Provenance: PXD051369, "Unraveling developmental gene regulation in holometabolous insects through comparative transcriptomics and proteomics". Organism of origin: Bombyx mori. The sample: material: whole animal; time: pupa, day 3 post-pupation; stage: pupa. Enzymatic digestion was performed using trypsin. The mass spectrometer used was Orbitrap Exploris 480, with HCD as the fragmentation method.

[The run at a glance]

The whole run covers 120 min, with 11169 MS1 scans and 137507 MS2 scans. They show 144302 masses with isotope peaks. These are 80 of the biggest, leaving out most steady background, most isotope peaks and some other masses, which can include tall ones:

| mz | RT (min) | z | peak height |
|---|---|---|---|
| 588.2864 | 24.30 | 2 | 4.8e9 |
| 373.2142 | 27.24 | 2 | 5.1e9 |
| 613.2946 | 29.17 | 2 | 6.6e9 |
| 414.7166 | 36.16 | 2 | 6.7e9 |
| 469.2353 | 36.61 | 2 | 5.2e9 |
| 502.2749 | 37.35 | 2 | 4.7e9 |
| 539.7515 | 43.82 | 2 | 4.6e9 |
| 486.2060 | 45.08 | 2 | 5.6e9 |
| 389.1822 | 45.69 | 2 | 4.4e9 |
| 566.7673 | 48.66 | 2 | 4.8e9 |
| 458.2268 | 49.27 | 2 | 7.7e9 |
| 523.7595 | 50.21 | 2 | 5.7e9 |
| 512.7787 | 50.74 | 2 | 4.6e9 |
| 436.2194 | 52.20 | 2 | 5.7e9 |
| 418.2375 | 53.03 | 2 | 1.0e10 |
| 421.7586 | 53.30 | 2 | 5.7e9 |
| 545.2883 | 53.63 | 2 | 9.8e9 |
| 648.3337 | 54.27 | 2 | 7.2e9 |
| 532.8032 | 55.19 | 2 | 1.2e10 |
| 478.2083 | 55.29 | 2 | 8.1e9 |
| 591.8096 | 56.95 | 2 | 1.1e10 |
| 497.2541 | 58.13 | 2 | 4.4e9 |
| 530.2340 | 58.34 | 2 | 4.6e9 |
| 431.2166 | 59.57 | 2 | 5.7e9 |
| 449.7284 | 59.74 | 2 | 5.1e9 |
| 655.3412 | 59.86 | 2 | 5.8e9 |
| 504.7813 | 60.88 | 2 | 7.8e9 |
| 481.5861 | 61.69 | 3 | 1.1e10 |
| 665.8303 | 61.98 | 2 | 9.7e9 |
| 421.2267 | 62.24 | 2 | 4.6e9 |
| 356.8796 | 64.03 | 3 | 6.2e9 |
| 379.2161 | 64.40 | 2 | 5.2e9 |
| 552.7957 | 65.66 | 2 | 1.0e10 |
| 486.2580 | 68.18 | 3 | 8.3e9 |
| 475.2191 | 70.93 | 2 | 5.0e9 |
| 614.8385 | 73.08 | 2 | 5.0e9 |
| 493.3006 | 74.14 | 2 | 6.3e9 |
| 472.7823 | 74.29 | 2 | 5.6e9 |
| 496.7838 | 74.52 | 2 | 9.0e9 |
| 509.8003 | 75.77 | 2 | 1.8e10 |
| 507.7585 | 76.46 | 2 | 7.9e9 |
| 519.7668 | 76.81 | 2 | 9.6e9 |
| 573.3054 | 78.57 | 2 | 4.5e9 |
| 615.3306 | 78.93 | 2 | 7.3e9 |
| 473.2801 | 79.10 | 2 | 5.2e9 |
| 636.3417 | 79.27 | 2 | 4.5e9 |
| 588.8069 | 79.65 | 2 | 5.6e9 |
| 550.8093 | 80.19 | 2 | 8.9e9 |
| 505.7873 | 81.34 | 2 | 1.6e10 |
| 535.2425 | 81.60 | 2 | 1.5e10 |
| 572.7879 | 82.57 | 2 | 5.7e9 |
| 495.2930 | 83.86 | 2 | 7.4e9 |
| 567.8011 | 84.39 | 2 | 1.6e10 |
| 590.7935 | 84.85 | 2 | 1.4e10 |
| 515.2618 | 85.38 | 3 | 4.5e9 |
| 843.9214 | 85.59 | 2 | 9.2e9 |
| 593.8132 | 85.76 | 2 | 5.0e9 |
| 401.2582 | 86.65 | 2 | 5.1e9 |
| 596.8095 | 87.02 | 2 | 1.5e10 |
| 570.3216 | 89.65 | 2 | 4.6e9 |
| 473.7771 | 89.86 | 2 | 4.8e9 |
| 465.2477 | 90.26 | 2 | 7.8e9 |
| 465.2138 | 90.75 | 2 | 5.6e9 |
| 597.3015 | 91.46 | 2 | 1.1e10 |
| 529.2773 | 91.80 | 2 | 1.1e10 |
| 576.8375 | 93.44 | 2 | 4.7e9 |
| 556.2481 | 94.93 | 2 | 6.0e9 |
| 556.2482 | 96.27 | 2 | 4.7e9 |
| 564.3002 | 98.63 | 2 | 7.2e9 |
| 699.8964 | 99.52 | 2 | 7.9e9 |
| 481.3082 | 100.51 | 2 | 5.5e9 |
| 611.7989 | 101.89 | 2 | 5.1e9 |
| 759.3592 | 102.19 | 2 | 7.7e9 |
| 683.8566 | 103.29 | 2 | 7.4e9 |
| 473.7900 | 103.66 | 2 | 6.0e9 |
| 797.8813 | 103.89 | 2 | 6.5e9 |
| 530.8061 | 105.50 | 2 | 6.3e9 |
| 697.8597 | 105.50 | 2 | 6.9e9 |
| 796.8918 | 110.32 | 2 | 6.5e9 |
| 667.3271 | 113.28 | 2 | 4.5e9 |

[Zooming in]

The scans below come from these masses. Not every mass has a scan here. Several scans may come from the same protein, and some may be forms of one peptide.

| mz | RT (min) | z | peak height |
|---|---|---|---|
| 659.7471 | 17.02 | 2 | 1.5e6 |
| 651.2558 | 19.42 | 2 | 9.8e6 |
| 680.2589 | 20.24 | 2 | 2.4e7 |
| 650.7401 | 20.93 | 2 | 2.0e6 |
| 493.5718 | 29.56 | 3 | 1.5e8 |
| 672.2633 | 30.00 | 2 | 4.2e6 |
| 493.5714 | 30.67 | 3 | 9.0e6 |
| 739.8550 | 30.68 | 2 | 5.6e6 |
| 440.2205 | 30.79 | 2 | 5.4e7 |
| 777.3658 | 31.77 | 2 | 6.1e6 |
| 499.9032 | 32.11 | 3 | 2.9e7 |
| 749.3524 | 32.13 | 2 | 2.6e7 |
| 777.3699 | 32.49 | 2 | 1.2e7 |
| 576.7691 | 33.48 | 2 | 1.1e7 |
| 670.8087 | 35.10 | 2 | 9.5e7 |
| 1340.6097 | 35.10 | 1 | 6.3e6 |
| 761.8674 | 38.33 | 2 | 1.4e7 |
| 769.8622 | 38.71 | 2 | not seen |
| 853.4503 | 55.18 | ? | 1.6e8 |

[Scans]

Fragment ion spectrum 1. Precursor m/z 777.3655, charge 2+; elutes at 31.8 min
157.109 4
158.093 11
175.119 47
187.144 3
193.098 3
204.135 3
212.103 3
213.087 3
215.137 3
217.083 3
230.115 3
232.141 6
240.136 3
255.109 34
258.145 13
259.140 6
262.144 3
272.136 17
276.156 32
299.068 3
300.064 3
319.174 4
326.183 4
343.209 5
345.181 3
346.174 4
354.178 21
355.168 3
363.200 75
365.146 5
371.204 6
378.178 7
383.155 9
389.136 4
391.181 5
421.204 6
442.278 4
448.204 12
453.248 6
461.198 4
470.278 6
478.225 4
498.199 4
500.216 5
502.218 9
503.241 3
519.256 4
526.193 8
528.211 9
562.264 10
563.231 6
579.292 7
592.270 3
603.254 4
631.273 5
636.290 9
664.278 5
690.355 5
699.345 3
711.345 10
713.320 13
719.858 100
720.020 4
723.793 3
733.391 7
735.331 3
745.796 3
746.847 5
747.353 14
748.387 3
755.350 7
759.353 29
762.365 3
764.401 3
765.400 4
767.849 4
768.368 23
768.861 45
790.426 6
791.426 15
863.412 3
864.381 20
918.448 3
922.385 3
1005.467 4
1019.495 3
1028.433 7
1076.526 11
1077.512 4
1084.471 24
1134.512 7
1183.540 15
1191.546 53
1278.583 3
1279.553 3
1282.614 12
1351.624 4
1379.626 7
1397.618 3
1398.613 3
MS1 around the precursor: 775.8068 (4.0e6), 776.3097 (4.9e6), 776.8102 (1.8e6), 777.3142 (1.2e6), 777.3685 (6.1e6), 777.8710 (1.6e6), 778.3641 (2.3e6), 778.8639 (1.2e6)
Ion assignments: nothing assigned
Hits: unidentified

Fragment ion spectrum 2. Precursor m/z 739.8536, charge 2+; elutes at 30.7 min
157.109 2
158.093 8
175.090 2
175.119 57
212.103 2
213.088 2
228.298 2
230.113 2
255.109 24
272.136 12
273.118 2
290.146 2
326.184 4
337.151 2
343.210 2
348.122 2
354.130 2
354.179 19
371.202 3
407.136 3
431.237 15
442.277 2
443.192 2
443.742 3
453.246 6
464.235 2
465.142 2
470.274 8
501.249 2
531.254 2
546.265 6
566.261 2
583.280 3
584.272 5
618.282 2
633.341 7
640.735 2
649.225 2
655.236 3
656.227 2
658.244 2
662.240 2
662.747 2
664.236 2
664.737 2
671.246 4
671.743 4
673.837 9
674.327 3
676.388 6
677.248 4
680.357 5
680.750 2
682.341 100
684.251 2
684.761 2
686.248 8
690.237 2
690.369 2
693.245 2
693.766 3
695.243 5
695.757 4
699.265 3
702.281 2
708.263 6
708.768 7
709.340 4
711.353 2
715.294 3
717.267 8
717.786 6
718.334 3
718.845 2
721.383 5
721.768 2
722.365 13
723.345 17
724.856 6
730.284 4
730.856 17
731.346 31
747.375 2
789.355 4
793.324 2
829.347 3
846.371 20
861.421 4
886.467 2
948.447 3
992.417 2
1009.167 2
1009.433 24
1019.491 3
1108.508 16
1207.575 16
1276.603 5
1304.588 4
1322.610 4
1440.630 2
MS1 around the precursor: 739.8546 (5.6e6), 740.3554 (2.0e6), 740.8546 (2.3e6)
Ion assignments:
- 175.12: y1 +R
- 531.25: y5
- 618.28: y6 +S
- 789.36: y8 +GN
- 846.37: y9 +G
- 1009.43: y10 +Y
- 1108.51: y11 +V
- 1207.58: y12 +V
- 682.34: y13++ +R
- 272.14: b2 +DR
- 371.20: b3 +V
- 470.27: b4 +V
- 633.34: b5 +Y
- 690.37: b6 +G
- 747.38: b7 +G
- 861.42: b8 +N
- 948.45: b9 +S
- 1019.49: b10 +A
- 1304.59: b13 +D[Dehydrated]ST
- 157.11: y1-H2O
- 158.09: y1-NH3
- 443.19: y4-NH3
- 715.29: y7-NH3
- 829.35: y9-NH3
- 992.42: y10-NH3
- 673.84: y13-NH3++
- 255.11: b2-NH3
- 354.18: b3-NH3
- 453.25: b4-NH3
- 501.25: b10-H2O++
- 343.21: a3
- 442.28: a4
- 730.86: prec-H2O++
- 731.35: prec-NH3++
- 273.12: internal-NSA
Hits:
- DRVVYGGNSAD[Dehydrated]STR [uncertain]
- DRVVYGGNSADST[Dehydrated]R [outside chance]
- DRVVYGGNSADS[Dehydrated]TR [outside chance]
The fragments leave the site open.
Protein: Low molecular mass lipoprotein PBMHP-12 (P09335)

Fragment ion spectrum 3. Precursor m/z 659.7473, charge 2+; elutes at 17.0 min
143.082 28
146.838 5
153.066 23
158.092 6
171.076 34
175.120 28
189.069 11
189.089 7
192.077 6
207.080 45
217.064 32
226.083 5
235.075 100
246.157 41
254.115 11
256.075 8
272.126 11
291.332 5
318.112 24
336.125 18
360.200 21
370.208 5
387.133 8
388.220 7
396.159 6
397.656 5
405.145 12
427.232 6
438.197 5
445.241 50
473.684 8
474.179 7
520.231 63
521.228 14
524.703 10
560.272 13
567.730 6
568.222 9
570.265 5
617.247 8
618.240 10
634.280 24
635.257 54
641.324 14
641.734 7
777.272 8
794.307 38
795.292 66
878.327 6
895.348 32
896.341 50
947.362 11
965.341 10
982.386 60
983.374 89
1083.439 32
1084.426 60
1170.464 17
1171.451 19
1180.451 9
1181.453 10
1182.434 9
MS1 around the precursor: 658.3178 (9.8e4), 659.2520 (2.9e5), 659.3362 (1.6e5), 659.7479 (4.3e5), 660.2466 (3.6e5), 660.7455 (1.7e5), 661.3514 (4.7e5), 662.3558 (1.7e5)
Ion assignments:
- 175.12: y1 +R
- 246.16: y2 +A
- 360.20: y3 +N
- 520.23: y4 +C[Carbamidomethyl]
- 635.26: y5 +N[Deamidated]
- 795.29: y6 +C[Carbamidomethyl]
- 896.34: y7 +T
- 983.37: y8 +S
- 1084.43: y9 +T
- 1171.45: y10 +S
- 235.08: b2 +M[Oxidation]S
- 336.13: b3 +T
- 158.09: y1-NH3
- 618.24: y5-NH3
- 878.33: y7-H2O
- 171.08: b2-CH4SO
- 217.06: b2-H2O
- 272.13: b3-CH4SO
- 318.11: b3-H2O
- 405.15: b4-H2O
- 207.08: a2
- 189.09: internal-ST
Hits:
- M[Oxidation]STSTC[Carbamidomethyl]N[Deamidated]C[Carbamidomethyl]NAR [probable]
Protein: Low molecular mass lipoprotein PBMHP-12 (P09335)

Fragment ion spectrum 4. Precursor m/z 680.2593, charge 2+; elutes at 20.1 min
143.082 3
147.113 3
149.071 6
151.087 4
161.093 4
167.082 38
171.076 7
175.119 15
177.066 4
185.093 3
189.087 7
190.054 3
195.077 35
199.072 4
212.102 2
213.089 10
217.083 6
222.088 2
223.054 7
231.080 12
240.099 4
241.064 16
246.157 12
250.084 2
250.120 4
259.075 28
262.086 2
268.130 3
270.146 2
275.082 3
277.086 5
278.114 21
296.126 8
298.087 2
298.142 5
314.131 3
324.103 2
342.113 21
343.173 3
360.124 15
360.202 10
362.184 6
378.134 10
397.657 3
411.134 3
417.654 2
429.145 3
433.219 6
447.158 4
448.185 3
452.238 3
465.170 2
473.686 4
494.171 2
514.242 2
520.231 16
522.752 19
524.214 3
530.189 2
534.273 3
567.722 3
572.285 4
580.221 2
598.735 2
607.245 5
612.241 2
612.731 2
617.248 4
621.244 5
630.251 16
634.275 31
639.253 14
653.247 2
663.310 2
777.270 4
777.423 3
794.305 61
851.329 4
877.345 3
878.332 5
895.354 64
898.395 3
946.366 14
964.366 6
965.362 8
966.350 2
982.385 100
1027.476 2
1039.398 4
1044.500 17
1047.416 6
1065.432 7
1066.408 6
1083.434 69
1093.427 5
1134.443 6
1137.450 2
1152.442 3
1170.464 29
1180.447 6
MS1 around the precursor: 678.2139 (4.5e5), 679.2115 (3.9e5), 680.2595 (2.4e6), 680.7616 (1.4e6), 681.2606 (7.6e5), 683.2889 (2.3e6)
Relative to scan 3, this peptide measures about 41.02 Da heavier. The peaks in common include that scan's y1, y2, y3 and y4.
Ion assignments:
- 175.12: y1 +R
- 246.16: y2 +A
- 360.20: y3 +N
- 520.23: y4 +C[Carbamidomethyl]
- 634.28: y5 +N
- 794.31: y6 +C[Carbamidomethyl]
- 397.66: y6++
- 895.35: y7 +T
- 448.19: y7++
- 982.39: y8 +S
- 1083.43: y9 +T
- 1170.46: y10 +S
- 190.05: b1 +[Acetyl]-M[Oxidation]
- 277.09: b2 +S
- 378.13: b3 +T
- 465.17: b4 +S
- 343.17: y3-NH3
- 617.25: y5-NH3
- 877.35: y7-H2O
- 878.33: y7-NH3
- 964.37: y8-H2O
- 965.36: y8-NH3
- 1065.43: y9-H2O
- 1066.41: y9-NH3
- 213.09: b2-CH4SO
- 259.08: b2-H2O
- 360.12: b3-H2O
- 447.16: b4-H2O
- 161.09: internal-ST-CO
- 171.08: internal-ST-H2O
- 189.09: internal-ST
- 262.09: internal-TC[Carbamidomethyl]
- 275.08: internal-C[Carbamidomethyl]N
Hits:
- [Acetyl]-M[Oxidation]STSTC[Carbamidomethyl]NC[Carbamidomethyl]NAR [probable]
Protein: Low molecular mass lipoprotein PBMHP-12 (P09335)

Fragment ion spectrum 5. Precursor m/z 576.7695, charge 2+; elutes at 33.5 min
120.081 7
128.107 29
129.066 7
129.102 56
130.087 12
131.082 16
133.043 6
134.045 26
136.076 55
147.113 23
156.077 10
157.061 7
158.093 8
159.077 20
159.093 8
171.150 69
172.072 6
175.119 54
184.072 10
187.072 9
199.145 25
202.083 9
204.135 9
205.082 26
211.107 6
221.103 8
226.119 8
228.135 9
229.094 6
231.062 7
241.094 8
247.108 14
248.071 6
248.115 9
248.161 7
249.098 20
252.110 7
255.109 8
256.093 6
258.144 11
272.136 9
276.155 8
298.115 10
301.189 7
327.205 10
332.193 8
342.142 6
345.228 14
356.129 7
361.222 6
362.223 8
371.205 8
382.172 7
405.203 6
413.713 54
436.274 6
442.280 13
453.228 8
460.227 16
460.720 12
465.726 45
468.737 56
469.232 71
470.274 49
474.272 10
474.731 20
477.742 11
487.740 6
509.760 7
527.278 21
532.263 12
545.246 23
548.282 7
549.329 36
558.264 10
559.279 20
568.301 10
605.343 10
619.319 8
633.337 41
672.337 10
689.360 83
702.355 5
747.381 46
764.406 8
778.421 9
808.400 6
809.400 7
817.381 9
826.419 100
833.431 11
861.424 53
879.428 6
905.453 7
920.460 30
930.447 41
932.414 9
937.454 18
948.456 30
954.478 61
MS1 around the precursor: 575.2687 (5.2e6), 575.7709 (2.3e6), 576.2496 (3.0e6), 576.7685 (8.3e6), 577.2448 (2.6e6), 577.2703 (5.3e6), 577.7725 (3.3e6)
Ion assignments:
- 134.05: y1 +D
- 205.08: y2 +A
- 272.14: b2 +DR
- 371.21: b3 +V
- 470.27: b4 +V
- 633.34: b5 +Y
- 747.38: b7 +GG
- 861.42: b8 +N
- 948.46: b9 +S
- 474.73: b9++
- 187.07: y2-H2O
- 255.11: b2-NH3
- 930.45: b9-H2O
- 465.73: b9-H2O++
- 442.28: a4
- 605.34: a5
- 833.43: a8
- 920.46: a9
- 229.09: internal-GGN
- 136.08: imm(Y)
Hits:
- DRVVYGGNSAD [secure]
Protein: Low molecular mass lipoprotein PBMHP-12 (P09335)

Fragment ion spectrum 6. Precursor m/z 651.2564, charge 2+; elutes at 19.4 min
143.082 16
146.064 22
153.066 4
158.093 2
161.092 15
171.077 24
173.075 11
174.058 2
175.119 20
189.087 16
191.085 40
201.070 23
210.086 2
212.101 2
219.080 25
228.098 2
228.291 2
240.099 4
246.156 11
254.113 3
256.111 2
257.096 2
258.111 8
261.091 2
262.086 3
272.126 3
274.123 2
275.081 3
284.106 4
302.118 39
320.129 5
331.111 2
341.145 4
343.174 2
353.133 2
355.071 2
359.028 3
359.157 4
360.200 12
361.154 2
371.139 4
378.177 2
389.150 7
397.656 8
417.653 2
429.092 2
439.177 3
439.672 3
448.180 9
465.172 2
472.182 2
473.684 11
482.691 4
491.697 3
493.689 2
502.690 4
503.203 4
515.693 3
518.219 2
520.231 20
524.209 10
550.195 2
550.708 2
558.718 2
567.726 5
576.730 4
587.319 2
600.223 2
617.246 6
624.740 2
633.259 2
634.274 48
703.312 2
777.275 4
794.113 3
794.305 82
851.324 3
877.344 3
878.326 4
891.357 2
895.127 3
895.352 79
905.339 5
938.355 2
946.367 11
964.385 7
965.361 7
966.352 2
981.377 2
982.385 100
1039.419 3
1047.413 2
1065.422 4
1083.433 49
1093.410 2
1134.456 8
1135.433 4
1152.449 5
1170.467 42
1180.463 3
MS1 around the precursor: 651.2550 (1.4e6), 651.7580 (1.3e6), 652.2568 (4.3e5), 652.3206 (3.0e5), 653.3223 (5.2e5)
Relative to scan 3, this peptide measures about 16.98 Da lighter. The peaks in common include that scan's y1, y2, y3 and y4.
Ion assignments:
- 175.12: y1 +R
- 246.16: y2 +A
- 360.20: y3 +N
- 520.23: y4 +C[Carbamidomethyl]
- 634.27: y5 +N
- 794.31: y6 +C[Carbamidomethyl]
- 397.66: y6++
- 895.35: y7 +T
- 448.18: y7++
- 982.39: y8 +S
- 491.70: y8++
- 1083.43: y9 +T
- 1170.47: y10 +S
- 219.08: b2 +MS
- 320.13: b3 +T
- 158.09: y1-NH3
- 343.17: y3-NH3
- 503.20: y4-NH3
- 617.25: y5-NH3
- 777.28: y6-NH3
- 877.34: y7-H2O
- 878.33: y7-NH3
- 439.18: y7-H2O++
- 965.36: y8-NH3
- 482.69: y8-H2O++
- 1065.42: y9-H2O
- 1152.45: y10-H2O
- 576.73: y10-H2O++
- 201.07: b2-H2O
- 302.12: b3-H2O
- 389.15: b4-H2O
- 191.09: a2
- 161.09: internal-ST-CO
- 171.08: internal-ST-H2O
- 189.09: internal-ST
- 262.09: internal-TC[Carbamidomethyl]
- 275.08: internal-C[Carbamidomethyl]N
Hits:
- MSTSTC[Carbamidomethyl]NC[Carbamidomethyl]NAR [secure]
Protein: Low molecular mass lipoprotein PBMHP-12 (P09335)

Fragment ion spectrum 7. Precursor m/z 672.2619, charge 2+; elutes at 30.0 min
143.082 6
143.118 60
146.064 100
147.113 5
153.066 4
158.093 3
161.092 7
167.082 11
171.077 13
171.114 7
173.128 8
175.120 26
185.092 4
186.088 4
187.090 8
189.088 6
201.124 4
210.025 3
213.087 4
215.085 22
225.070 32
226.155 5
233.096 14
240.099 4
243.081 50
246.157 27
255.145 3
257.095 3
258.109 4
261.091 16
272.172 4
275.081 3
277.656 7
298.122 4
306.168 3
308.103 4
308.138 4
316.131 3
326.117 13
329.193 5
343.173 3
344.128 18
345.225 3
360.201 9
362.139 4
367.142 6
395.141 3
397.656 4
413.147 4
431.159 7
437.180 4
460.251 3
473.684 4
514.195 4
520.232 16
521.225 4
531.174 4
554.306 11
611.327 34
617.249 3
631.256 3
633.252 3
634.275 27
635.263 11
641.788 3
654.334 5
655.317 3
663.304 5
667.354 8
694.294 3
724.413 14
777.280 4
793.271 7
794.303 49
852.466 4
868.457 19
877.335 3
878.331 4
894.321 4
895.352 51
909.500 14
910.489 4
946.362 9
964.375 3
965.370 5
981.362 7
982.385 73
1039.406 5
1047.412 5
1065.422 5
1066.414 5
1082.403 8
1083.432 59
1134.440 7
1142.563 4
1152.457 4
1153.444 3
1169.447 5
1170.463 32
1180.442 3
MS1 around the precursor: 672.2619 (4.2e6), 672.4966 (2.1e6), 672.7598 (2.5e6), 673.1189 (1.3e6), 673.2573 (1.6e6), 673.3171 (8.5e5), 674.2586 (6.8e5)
Against scan 4, this peptide measures about 15.99 Da lighter. The peaks in common include that scan's y4, y5, y6, y6++, y7, y8, y9 and y10. Shifted by that mass: scan 4's b2 to 261.09, b3 to 362.14.
Ion assignments:
- 175.12: y1 +R
- 246.16: y2 +A
- 360.20: y3 +N
- 520.23: y4 +C[Carbamidomethyl]
- 634.28: y5 +N
- 794.30: y6 +C[Carbamidomethyl]
- 397.66: y6++
- 895.35: y7 +T
- 982.39: y8 +S
- 1083.43: y9 +T
- 1170.46: y10 +S
- 261.09: b2 +[Delta:H(2)C(2)]-M[Oxidation]S
- 362.14: b3 +T
- 158.09: y1-NH3
- 343.17: y3-NH3
- 617.25: y5-NH3
- 777.28: y6-NH3
- 877.34: y7-H2O
- 878.33: y7-NH3
- 964.38: y8-H2O
- 1065.42: y9-H2O
- 1066.41: y9-NH3
- 1152.46: y10-H2O
- 1153.44: y10-NH3
- 243.08: b2-H2O
- 344.13: b3-H2O
- 431.16: b4-H2O
- 146.06: a1
- 233.10: a2
- 161.09: internal-ST-CO
- 171.08: internal-ST-H2O
- 186.09: internal-NA
- 189.09: internal-ST
- 275.08: internal-C[Carbamidomethyl]N
Hits:
- [Delta:H(2)C(2)]-M[Oxidation]STSTC[Carbamidomethyl]NC[Carbamidomethyl]NAR [probable]
Protein: Low molecular mass lipoprotein PBMHP-12 (P09335)

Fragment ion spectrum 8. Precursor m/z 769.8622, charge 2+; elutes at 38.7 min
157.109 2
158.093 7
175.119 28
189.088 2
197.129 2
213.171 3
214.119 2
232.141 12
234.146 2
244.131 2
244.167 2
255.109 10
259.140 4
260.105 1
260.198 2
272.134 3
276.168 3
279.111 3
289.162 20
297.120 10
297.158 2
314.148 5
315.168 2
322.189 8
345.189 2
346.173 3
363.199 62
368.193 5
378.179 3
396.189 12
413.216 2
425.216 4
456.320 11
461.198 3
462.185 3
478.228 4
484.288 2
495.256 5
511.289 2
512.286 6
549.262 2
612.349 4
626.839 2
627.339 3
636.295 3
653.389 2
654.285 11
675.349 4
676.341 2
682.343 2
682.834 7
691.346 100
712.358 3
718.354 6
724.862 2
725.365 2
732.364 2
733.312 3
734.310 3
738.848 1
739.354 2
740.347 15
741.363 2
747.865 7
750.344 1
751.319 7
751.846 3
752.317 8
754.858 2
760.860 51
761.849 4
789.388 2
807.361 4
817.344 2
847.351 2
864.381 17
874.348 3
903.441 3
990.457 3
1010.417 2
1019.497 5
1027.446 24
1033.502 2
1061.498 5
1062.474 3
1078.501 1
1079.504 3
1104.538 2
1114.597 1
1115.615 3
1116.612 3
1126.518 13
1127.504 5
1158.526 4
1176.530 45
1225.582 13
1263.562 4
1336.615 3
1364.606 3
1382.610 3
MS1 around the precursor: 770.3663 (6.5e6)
Ion assignments:
- 175.12: y1 +R
- 276.17: y2 +T
- 363.20: y3 +S
- 478.23: y4 +D
- 549.26: y5 +A
- 636.30: y6 +S
- 750.34: y7 +N
- 807.36: y8 +G
- 864.38: y9 +G
- 1027.45: y10 +Y
- 1126.52: y11 +V
- 1225.58: y12 +V
- 691.35: y13++ +R
- 314.15: b2 +[Acetyl]-DR
- 413.22: b3 +V
- 512.29: b4 +V
- 675.35: b5 +Y
- 732.36: b6 +G
- 789.39: b7 +G
- 903.44: b8 +N
- 990.46: b9 +S
- 1061.50: b10 +A
- 1176.53: b11 +D
- 1263.56: b12 +S
- 1364.61: b13 +T
- 157.11: y1-H2O
- 158.09: y1-NH3
- 259.14: y2-NH3
- 345.19: y3-H2O
- 346.17: y3-NH3
- 461.20: y4-NH3
- 733.31: y7-NH3
- 847.35: y9-NH3
- 1010.42: y10-NH3
- 682.34: y13-H2O++
- 682.83: y13-NH3++
- 297.12: b2-NH3
- 396.19: b3-NH3
- 495.26: b4-NH3
- 1158.53: b11-H2O
- 484.29: a4
- 1033.50: a10
- 1336.62: a13
- 760.86: prec-H2O++
- 189.09: internal-ST
Hits:
- [Acetyl]-DRVVYGGNSADSTR [probable]
Protein: Low molecular mass lipoprotein PBMHP-12 (P09335)

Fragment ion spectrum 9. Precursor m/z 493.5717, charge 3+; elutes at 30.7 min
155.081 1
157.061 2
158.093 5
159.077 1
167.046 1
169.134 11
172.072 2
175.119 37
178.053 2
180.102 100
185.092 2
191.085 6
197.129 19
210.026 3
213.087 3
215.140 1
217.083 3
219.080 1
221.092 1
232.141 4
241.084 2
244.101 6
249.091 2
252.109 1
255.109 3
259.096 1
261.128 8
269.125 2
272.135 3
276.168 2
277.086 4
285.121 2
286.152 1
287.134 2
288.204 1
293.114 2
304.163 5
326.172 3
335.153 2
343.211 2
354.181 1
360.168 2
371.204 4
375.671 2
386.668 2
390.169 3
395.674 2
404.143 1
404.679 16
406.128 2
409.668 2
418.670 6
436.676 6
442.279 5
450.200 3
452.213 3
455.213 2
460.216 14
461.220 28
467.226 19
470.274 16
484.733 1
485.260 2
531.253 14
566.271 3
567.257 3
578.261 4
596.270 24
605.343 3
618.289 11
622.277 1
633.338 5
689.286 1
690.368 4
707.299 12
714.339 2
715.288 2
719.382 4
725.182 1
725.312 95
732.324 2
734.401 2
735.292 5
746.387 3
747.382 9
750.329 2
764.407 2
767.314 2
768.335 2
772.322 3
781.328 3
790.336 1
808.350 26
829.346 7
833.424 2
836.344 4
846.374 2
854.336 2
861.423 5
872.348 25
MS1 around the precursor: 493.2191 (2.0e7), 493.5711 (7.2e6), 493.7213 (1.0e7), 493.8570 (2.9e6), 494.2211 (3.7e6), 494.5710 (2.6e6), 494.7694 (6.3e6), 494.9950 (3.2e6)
Against scan 5, this peptide measures about 326.17 Da heavier. The peaks in common include that scan's b2, b3, b4, b5, b7 and b8. Moved by the same mass: scan 5's y1 to 460.22 (y4 here), y2 to 531.25 (y5 here).
Ion assignments:
- 175.12: y1 +R
- 276.17: y2 +T
- 460.22: y4 +D[Dehydrated]S
- 531.25: y5 +A
- 618.29: y6 +S
- 732.32: y7 +N
- 846.37: y9 +GG
- 272.14: b2 +DR
- 371.20: b3 +V
- 470.27: b4 +V
- 633.34: b5 +Y
- 690.37: b6 +G
- 747.38: b7 +G
- 861.42: b8 +N
- 158.09: y1-NH3
- 772.32: y8-NH3
- 386.67: y8-NH3++
- 829.35: y9-NH3
- 255.11: b2-NH3
- 354.18: b3-NH3
- 343.21: a3
- 442.28: a4
- 605.34: a5
- 719.38: a7
- 833.42: a8
Hits:
- DRVVYGGNSAD[Dehydrated]STR [uncertain]
- DRVVYGGNSADS[Dehydrated]TR [outside chance]
- DRVVYGGNSADST[Dehydrated]R [outside chance]
The fragments leave the site open.
Protein: Low molecular mass lipoprotein PBMHP-12 (P09335)

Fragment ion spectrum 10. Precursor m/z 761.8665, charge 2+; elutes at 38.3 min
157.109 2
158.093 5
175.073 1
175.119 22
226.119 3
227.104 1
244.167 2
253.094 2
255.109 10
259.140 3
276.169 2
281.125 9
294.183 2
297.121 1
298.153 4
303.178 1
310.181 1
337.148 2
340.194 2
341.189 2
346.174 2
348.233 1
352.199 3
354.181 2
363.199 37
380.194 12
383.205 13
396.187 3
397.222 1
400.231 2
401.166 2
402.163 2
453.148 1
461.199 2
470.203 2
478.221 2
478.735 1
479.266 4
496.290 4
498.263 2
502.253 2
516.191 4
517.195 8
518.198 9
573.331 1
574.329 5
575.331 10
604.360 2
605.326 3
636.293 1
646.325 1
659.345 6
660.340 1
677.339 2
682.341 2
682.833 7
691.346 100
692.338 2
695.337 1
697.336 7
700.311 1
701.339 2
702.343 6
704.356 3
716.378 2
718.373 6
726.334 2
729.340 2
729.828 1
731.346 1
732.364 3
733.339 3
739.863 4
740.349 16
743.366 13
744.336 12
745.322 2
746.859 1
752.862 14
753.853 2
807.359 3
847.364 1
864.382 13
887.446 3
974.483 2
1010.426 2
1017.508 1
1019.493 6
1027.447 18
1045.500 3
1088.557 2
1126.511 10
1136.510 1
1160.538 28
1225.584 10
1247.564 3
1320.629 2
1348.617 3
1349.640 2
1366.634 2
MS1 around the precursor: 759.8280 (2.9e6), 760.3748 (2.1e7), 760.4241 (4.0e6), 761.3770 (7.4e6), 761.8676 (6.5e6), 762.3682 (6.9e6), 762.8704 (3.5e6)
Relative to scan 8, this peptide measures about 15.99 Da lighter. Recurring here: scan 8's y4, y6, y8, y9, y10, y11, y12 and y13++. Shifted by that mass: that scan's b2 to 298.15, b3 to 397.22, b4 to 496.29, b5 to 659.35, b6 to 716.38.
Ion assignments:
- 175.12: y1 +R
- 276.17: y2 +T
- 363.20: y3 +S
- 478.22: y4 +D
- 636.29: y6 +SA
- 807.36: y8 +GN
- 864.38: y9 +G
- 1027.45: y10 +Y
- 1126.51: y11 +V
- 1225.58: y12 +V
- 691.35: y13++ +R
- 298.15: b2 +[Delta:H(2)C(2)]-DR
- 397.22: b3 +V
- 496.29: b4 +V
- 659.35: b5 +Y
- 716.38: b6 +G
- 887.45: b8 +GN
- 974.48: b9 +S
- 1045.50: b10 +A
- 1160.54: b11 +D
- 1247.56: b12 +S
- 1348.62: b13 +T
- 157.11: y1-H2O
- 158.09: y1-NH3
- 259.14: y2-NH3
- 346.17: y3-NH3
- 461.20: y4-NH3
- 847.36: y9-NH3
- 1010.43: y10-NH3
- 682.34: y13-H2O++
- 682.83: y13-NH3++
- 281.13: b2-NH3
- 380.19: b3-NH3
- 479.27: b4-NH3
- 478.74: b9-H2O++
- 1017.51: a10
- 1320.63: a13
- 752.86: prec-H2O++
Hits:
- [Delta:H(2)C(2)]-DRVVYGGNSADSTR [favoured]
Protein: Low molecular mass lipoprotein PBMHP-12 (P09335), if the peptide is right

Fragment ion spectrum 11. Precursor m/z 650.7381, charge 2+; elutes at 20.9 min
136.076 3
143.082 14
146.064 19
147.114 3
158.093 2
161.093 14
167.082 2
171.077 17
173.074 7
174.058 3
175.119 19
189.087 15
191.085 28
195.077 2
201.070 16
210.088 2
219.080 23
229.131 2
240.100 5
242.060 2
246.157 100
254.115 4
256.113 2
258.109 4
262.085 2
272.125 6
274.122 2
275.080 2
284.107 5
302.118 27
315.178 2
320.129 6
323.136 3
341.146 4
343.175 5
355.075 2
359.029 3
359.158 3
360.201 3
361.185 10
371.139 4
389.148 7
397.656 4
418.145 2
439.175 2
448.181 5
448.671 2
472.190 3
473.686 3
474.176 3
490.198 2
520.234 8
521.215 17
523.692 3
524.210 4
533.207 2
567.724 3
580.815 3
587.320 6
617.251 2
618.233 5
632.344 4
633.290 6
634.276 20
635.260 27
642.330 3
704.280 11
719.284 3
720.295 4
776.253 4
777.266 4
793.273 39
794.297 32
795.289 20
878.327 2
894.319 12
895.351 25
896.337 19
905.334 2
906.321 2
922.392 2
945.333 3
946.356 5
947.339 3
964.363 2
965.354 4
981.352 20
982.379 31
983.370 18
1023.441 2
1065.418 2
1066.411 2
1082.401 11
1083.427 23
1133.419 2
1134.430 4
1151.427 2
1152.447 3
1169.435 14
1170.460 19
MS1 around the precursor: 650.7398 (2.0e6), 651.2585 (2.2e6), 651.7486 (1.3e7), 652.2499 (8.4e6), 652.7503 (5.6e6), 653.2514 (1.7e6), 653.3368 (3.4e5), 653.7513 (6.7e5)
Ion assignments: nothing assigned
Hits: no confident match

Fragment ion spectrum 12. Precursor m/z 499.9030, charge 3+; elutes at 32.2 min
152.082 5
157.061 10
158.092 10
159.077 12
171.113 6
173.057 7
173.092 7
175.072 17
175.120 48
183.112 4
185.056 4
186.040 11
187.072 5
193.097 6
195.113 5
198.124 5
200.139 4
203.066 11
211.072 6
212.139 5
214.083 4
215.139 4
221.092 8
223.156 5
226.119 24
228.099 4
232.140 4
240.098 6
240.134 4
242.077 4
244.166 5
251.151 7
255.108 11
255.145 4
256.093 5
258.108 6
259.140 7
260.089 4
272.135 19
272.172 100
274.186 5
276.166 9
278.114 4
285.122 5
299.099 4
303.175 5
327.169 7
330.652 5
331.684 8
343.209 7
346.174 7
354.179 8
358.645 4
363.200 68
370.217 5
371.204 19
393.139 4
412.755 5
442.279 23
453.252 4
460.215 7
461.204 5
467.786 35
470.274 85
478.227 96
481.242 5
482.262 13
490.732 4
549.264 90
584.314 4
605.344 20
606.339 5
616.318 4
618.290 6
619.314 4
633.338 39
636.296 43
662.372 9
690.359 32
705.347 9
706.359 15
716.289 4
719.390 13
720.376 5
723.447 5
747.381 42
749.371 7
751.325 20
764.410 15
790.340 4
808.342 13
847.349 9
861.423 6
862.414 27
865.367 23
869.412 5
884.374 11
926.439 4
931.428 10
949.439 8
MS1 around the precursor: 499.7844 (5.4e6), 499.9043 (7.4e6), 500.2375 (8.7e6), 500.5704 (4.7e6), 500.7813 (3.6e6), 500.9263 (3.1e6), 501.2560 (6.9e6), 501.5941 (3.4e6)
Relative to scan 8, the neutral mass is about 41.02 Da lighter. Shared peaks include scan 8's y1, y2, y3, y4, y5 and y6. Shifted by that mass: that scan's b8 to 862.41, b9 to 949.44.
Ion assignments:
- 175.12: y1 +R
- 276.17: y2 +T
- 363.20: y3 +S
- 478.23: y4 +D
- 549.26: y5 +A
- 636.30: y6 +S
- 751.33: y7 +N[Deamidated]
- 808.34: y8 +G
- 865.37: y9 +G
- 272.14: b2 +DR
- 371.20: b3 +V
- 470.27: b4 +V
- 633.34: b5 +Y
- 690.36: b6 +G
- 747.38: b7 +G
- 862.41: b8 +N[Deamidated]
- 949.44: b9 +S
- 158.09: y1-NH3
- 259.14: y2-NH3
- 346.17: y3-NH3
- 460.22: y4-H2O
- 461.20: y4-NH3
- 618.29: y6-H2O
- 790.34: y8-H2O
- 847.35: y9-H2O
- 255.11: b2-NH3
- 354.18: b3-NH3
- 931.43: b9-H2O
- 343.21: a3
- 442.28: a4
- 605.34: a5
- 719.39: a7
- 159.08: internal-SA
- 173.06: internal-GN[Deamidated]
- 175.07: internal-N[Deamidated]S-CO
- 185.06: internal-N[Deamidated]S-H2O
- 187.07: internal-AD
- 193.10: internal-YG-CO
- 203.07: internal-N[Deamidated]S
- 221.09: internal-YG
- 242.08: internal-GN[Deamidated]S-H2O
- 260.09: internal-GN[Deamidated]S
- 278.11: internal-YGG
- 393.14: internal-YGGN[Deamidated]
Hits:
- DRVVYGGN[Deamidated]SADSTR [secure]
Protein: Low molecular mass lipoprotein PBMHP-12 (P09335)

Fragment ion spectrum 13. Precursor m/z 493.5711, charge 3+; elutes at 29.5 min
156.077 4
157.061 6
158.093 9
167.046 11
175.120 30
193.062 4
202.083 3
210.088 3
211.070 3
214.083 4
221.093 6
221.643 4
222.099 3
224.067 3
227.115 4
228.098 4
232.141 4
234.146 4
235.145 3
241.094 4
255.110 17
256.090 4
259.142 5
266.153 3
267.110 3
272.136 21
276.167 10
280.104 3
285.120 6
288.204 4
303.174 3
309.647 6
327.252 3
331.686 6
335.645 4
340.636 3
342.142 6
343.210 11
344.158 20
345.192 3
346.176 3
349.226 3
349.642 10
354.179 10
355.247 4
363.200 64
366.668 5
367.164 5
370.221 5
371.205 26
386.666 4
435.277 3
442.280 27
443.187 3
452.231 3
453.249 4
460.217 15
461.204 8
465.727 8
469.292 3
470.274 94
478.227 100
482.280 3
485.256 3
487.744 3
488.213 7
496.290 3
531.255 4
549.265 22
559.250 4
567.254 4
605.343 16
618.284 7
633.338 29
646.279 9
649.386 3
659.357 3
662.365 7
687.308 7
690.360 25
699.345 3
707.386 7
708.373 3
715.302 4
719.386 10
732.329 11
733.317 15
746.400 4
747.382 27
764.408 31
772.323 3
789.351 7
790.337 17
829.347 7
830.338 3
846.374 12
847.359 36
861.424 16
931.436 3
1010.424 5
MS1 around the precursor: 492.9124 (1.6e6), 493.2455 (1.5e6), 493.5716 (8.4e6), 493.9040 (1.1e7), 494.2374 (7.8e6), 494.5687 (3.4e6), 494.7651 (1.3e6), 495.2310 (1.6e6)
Compared with scan 12, the neutral mass is about 19.00 Da lighter. Shared peaks include scan 12's b5, b6, b7, y1, y2, y3, y4 and y5. Moved by the same mass: that scan's y7 to 732.33, y8 to 789.35, y9 to 846.37.
Ion assignments:
- 175.12: y1 +R
- 276.17: y2 +T
- 363.20: y3 +S
- 478.23: y4 +D
- 549.27: y5 +A
- 618.28: y6 +S[Dehydrated]
- 309.65: y6++
- 732.33: y7 +N
- 366.67: y7++
- 789.35: y8 +G
- 846.37: y9 +G
- 272.14: b2 +DR
- 371.21: b3 +V
- 470.27: b4 +V
- 633.34: b5 +Y
- 690.36: b6 +G
- 747.38: b7 +G
- 861.42: b8 +N
- 465.73: b9++ +S[Dehydrated]
- 158.09: y1-NH3
- 259.14: y2-NH3
- 345.19: y3-H2O
- 346.18: y3-NH3
- 460.22: y4-H2O
- 461.20: y4-NH3
- 531.26: y5-H2O
- 715.30: y7-NH3
- 772.32: y8-NH3
- 386.67: y8-NH3++
- 829.35: y9-NH3
- 255.11: b2-NH3
- 354.18: b3-NH3
- 453.25: b4-NH3
- 343.21: a3
- 442.28: a4
- 605.34: a5
- 662.37: a6
- 719.39: a7
- 221.09: internal-YG
- 241.09: internal-GNS[Dehydrated]
- 355.25: internal-RVV
Hits:
- DRVVYGGNS[Dehydrated]ADSTR [probable]
Protein: Low molecular mass lipoprotein PBMHP-12 (P09335)

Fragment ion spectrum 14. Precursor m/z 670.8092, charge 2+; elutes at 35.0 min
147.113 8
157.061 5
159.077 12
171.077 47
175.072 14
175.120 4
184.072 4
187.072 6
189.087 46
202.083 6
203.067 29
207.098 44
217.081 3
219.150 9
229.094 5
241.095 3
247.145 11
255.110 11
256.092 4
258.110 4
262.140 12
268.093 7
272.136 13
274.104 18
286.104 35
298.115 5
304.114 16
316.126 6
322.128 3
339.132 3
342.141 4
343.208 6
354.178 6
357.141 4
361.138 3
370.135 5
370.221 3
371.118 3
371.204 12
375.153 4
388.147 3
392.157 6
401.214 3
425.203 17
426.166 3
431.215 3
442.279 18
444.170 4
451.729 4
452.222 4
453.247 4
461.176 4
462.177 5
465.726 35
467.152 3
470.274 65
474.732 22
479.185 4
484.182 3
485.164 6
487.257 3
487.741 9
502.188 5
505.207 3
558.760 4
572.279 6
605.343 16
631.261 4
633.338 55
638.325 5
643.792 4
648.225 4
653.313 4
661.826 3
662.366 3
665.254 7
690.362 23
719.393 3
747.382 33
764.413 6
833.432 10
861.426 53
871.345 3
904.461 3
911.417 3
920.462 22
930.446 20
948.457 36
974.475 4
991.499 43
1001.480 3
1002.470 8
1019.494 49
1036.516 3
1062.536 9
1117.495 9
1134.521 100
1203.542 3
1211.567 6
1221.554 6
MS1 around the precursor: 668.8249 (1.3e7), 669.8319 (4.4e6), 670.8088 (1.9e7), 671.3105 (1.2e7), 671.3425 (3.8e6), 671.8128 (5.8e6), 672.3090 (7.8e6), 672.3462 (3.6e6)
Against scan 5, the neutral mass is about 188.08 Da heavier. The peaks in common include that scan's b2, b3, b4, b5, b7, b8, b9 and b9++. Moved by the same mass: scan 5's y1 to 322.13 (y3 here).
Ion assignments:
- 207.10: y2 +ST
- 322.13: y3 +D
- 871.35: y9
- 272.14: b2 +DR
- 371.20: b3 +V
- 470.27: b4 +V
- 633.34: b5 +Y
- 690.36: b6 +G
- 747.38: b7 +G
- 861.43: b8 +N
- 431.22: b8++
- 948.46: b9 +S
- 474.73: b9++
- 1019.49: b10 +A
- 1134.52: b11 +D
- 1221.55: b12 +S
- 189.09: y2-H2O
- 304.11: y3-H2O
- 375.15: y4-H2O
- 255.11: b2-NH3
- 354.18: b3-NH3
- 453.25: b4-NH3
- 930.45: b9-H2O
- 465.73: b9-H2O++
- 1001.48: b10-H2O
- 1002.47: b10-NH3
- 1117.50: b11-NH3
- 558.76: b11-H2O++
- 1203.54: b12-H2O
- 343.21: a3
- 442.28: a4
- 605.34: a5
- 662.37: a6
- 833.43: a8
- 920.46: a9
- 991.50: a10
- 159.08: internal-SA
- 175.07: internal-DS-CO
- 184.07: internal-NS-H2O
- 187.07: internal-AD
- 202.08: internal-NS
- 203.07: internal-DS
- 229.09: internal-GGN
- 256.09: internal-SAD-H2O
- 274.10: internal-SAD
- 316.13: internal-GGNS
- 361.14: internal-SADS
- 388.15: internal-NSAD
- 392.16: internal-YGGN
Hits:
- DRVVYGGNSADST [secure]
Protein: Low molecular mass lipoprotein PBMHP-12 (P09335)

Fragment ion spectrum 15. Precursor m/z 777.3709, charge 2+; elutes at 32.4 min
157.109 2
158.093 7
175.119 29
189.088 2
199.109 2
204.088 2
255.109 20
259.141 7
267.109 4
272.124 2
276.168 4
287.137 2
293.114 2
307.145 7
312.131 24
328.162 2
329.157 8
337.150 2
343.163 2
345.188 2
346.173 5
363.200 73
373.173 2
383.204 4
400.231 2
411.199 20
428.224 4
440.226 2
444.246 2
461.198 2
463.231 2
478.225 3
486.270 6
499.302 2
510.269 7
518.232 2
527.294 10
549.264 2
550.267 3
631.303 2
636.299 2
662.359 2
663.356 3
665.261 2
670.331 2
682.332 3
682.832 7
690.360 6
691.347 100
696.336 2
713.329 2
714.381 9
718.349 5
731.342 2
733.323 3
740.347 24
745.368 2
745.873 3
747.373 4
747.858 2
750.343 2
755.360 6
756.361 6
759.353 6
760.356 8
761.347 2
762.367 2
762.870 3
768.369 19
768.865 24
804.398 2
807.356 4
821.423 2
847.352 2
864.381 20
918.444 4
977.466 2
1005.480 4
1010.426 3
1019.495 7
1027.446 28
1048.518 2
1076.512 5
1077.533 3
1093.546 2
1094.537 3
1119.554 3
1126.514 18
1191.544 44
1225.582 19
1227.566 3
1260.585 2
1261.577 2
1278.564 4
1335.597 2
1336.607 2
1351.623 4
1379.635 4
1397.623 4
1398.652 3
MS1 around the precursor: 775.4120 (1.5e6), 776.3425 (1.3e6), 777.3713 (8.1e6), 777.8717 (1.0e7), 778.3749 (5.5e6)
Relative to scan 8, the neutral mass is about 15.02 Da heavier. The peaks in common include scan 8's y6, y7, y8, y9, y10, y11, y12 and y13++. Moved by the same mass: that scan's b2 to 329.16, b3 to 428.22, b4 to 527.29, b5 to 690.36, b6 to 747.37.
Ion assignments:
- 175.12: y1 +R
- 276.17: y2 +T
- 363.20: y3 +S
- 478.23: y4 +D
- 549.26: y5 +A
- 636.30: y6 +S
- 750.34: y7 +N
- 807.36: y8 +G
- 864.38: y9 +G
- 1027.45: y10 +Y
- 1126.51: y11 +V
- 1225.58: y12 +V
- 691.35: y13++ +R
- 329.16: b2 +[Carbamidomethyl]-DR
- 428.22: b3 +V
- 527.29: b4 +V
- 690.36: b5 +Y
- 747.37: b6 +G
- 804.40: b7 +G
- 918.44: b8 +N
- 1005.48: b9 +S
- 1076.51: b10 +A
- 1191.54: b11 +D
- 1278.56: b12 +S
- 1379.64: b13 +T
- 157.11: y1-H2O
- 158.09: y1-NH3
- 259.14: y2-NH3
- 345.19: y3-H2O
- 346.17: y3-NH3
- 461.20: y4-NH3
- 847.35: y9-NH3
- 1010.43: y10-NH3
- 682.33: y13-H2O++
- 682.83: y13-NH3++
- 312.13: b2-NH3
- 411.20: b3-NH3
- 510.27: b4-NH3
- 400.23: a3
- 499.30: a4
- 662.36: a5
- 1048.52: a10
- 1351.62: a13
- 768.37: prec-H2O++
- 768.87: prec-NH3++
- 189.09: internal-ST
Hits:
- [Carbamidomethyl]-DRVVYGGNSADSTR [favoured]
- D[Carbamidomethyl]RVVYGGNSADSTR [outside chance]
The fragments leave the site open.
Protein: Low molecular mass lipoprotein PBMHP-12 (P09335)

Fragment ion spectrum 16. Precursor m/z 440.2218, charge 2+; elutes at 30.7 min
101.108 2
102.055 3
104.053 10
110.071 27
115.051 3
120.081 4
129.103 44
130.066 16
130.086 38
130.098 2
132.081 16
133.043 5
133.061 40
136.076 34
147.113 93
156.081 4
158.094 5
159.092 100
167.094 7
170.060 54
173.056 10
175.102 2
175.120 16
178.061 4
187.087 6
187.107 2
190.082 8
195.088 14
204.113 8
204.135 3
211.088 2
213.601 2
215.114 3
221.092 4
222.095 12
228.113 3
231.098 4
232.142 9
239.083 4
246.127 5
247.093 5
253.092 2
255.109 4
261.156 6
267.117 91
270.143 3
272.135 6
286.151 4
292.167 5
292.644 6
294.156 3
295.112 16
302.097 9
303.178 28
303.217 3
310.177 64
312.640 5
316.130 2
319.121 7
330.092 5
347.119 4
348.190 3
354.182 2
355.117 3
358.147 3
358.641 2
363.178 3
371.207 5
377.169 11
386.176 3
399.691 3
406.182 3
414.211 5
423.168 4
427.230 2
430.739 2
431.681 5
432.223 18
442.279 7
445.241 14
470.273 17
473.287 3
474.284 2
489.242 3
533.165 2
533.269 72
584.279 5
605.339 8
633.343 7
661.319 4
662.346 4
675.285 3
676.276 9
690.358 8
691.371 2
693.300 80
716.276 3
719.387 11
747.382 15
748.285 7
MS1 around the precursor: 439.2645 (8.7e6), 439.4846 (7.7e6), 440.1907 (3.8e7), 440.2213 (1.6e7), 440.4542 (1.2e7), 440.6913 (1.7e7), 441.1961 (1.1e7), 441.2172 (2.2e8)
Against scan 5, this peptide measures about 273.10 Da lighter. Recurring here: scan 5's b2, b3, b4, b5 and b7.
Ion assignments:
- 133.06: y1 +N
- 190.08: y2 +G
- 272.14: b2 +DR
- 371.21: b3 +V
- 470.27: b4 +V
- 633.34: b5 +Y
- 690.36: b6 +G
- 747.38: b7 +G
- 115.05: y1-H2O
- 173.06: y2-NH3
- 255.11: b2-NH3
- 354.18: b3-NH3
- 442.28: a4
- 605.34: a5
- 719.39: a7
- 136.08: imm(Y)
Hits:
- DRVVYGGN [favoured]
Protein: Low molecular mass lipoprotein PBMHP-12 (P09335), if the peptide is right

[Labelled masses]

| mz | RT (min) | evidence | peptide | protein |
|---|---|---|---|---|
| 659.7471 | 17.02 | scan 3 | M[Oxidation]STSTC[Carbamidomethyl]N[Deamidated]C[Carbamidomethyl]NAR | Low molecular mass lipoprotein PBMHP-12 (P09335) |
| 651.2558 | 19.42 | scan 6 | MSTSTC[Carbamidomethyl]NC[Carbamidomethyl]NAR | Low molecular mass lipoprotein PBMHP-12 (P09335) |
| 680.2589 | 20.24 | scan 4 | [Acetyl]-M[Oxidation]STSTC[Carbamidomethyl]NC[Carbamidomethyl]NAR | Low molecular mass lipoprotein PBMHP-12 (P09335) |
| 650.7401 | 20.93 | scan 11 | unknown | - |
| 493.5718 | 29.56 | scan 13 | DRVVYGGNS[Dehydrated]ADSTR | Low molecular mass lipoprotein PBMHP-12 (P09335) |
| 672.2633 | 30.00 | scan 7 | [Delta:H(2)C(2)]-M[Oxidation]STSTC[Carbamidomethyl]NC[Carbamidomethyl]NAR | Low molecular mass lipoprotein PBMHP-12 (P09335) |
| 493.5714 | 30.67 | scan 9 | DRVVYGGNSAD[Dehydrated]STR (site uncertain) | Low molecular mass lipoprotein PBMHP-12 (P09335) |
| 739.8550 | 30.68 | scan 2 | DRVVYGGNSAD[Dehydrated]STR (site uncertain) | Low molecular mass lipoprotein PBMHP-12 (P09335) |
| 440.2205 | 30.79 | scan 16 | DRVVYGGN (uncertain) | Low molecular mass lipoprotein PBMHP-12 (P09335), if the peptide is right |
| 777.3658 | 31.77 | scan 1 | unknown | - |
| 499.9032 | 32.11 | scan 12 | DRVVYGGN[Deamidated]SADSTR | Low molecular mass lipoprotein PBMHP-12 (P09335) |
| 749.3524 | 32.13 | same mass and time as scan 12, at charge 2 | DRVVYGGN[Deamidated]SADSTR | Low molecular mass lipoprotein PBMHP-12 (P09335) |
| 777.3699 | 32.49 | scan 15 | [Carbamidomethyl]-DRVVYGGNSADSTR (site uncertain) | Low molecular mass lipoprotein PBMHP-12 (P09335) |
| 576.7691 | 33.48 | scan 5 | DRVVYGGNSAD | Low molecular mass lipoprotein PBMHP-12 (P09335) |
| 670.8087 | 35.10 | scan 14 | DRVVYGGNSADST | Low molecular mass lipoprotein PBMHP-12 (P09335) |
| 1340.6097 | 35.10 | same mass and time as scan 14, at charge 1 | DRVVYGGNSADST | Low molecular mass lipoprotein PBMHP-12 (P09335) |
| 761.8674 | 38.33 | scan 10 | [Delta:H(2)C(2)]-DRVVYGGNSADSTR (uncertain) | Low molecular mass lipoprotein PBMHP-12 (P09335), if the peptide is right |
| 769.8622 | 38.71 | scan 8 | [Acetyl]-DRVVYGGNSADSTR | Low molecular mass lipoprotein PBMHP-12 (P09335) |
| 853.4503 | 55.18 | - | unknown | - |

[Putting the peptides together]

- Scans 2, 3, 4, 5, 6, 7, 8, 9, 12, 13, 14 and 15: 4 peptides of Low molecular mass lipoprotein PBMHP-12 (P09335). These scans cover residues 178-202 of its 264 residues. Scans 10 and 16 may belong here too.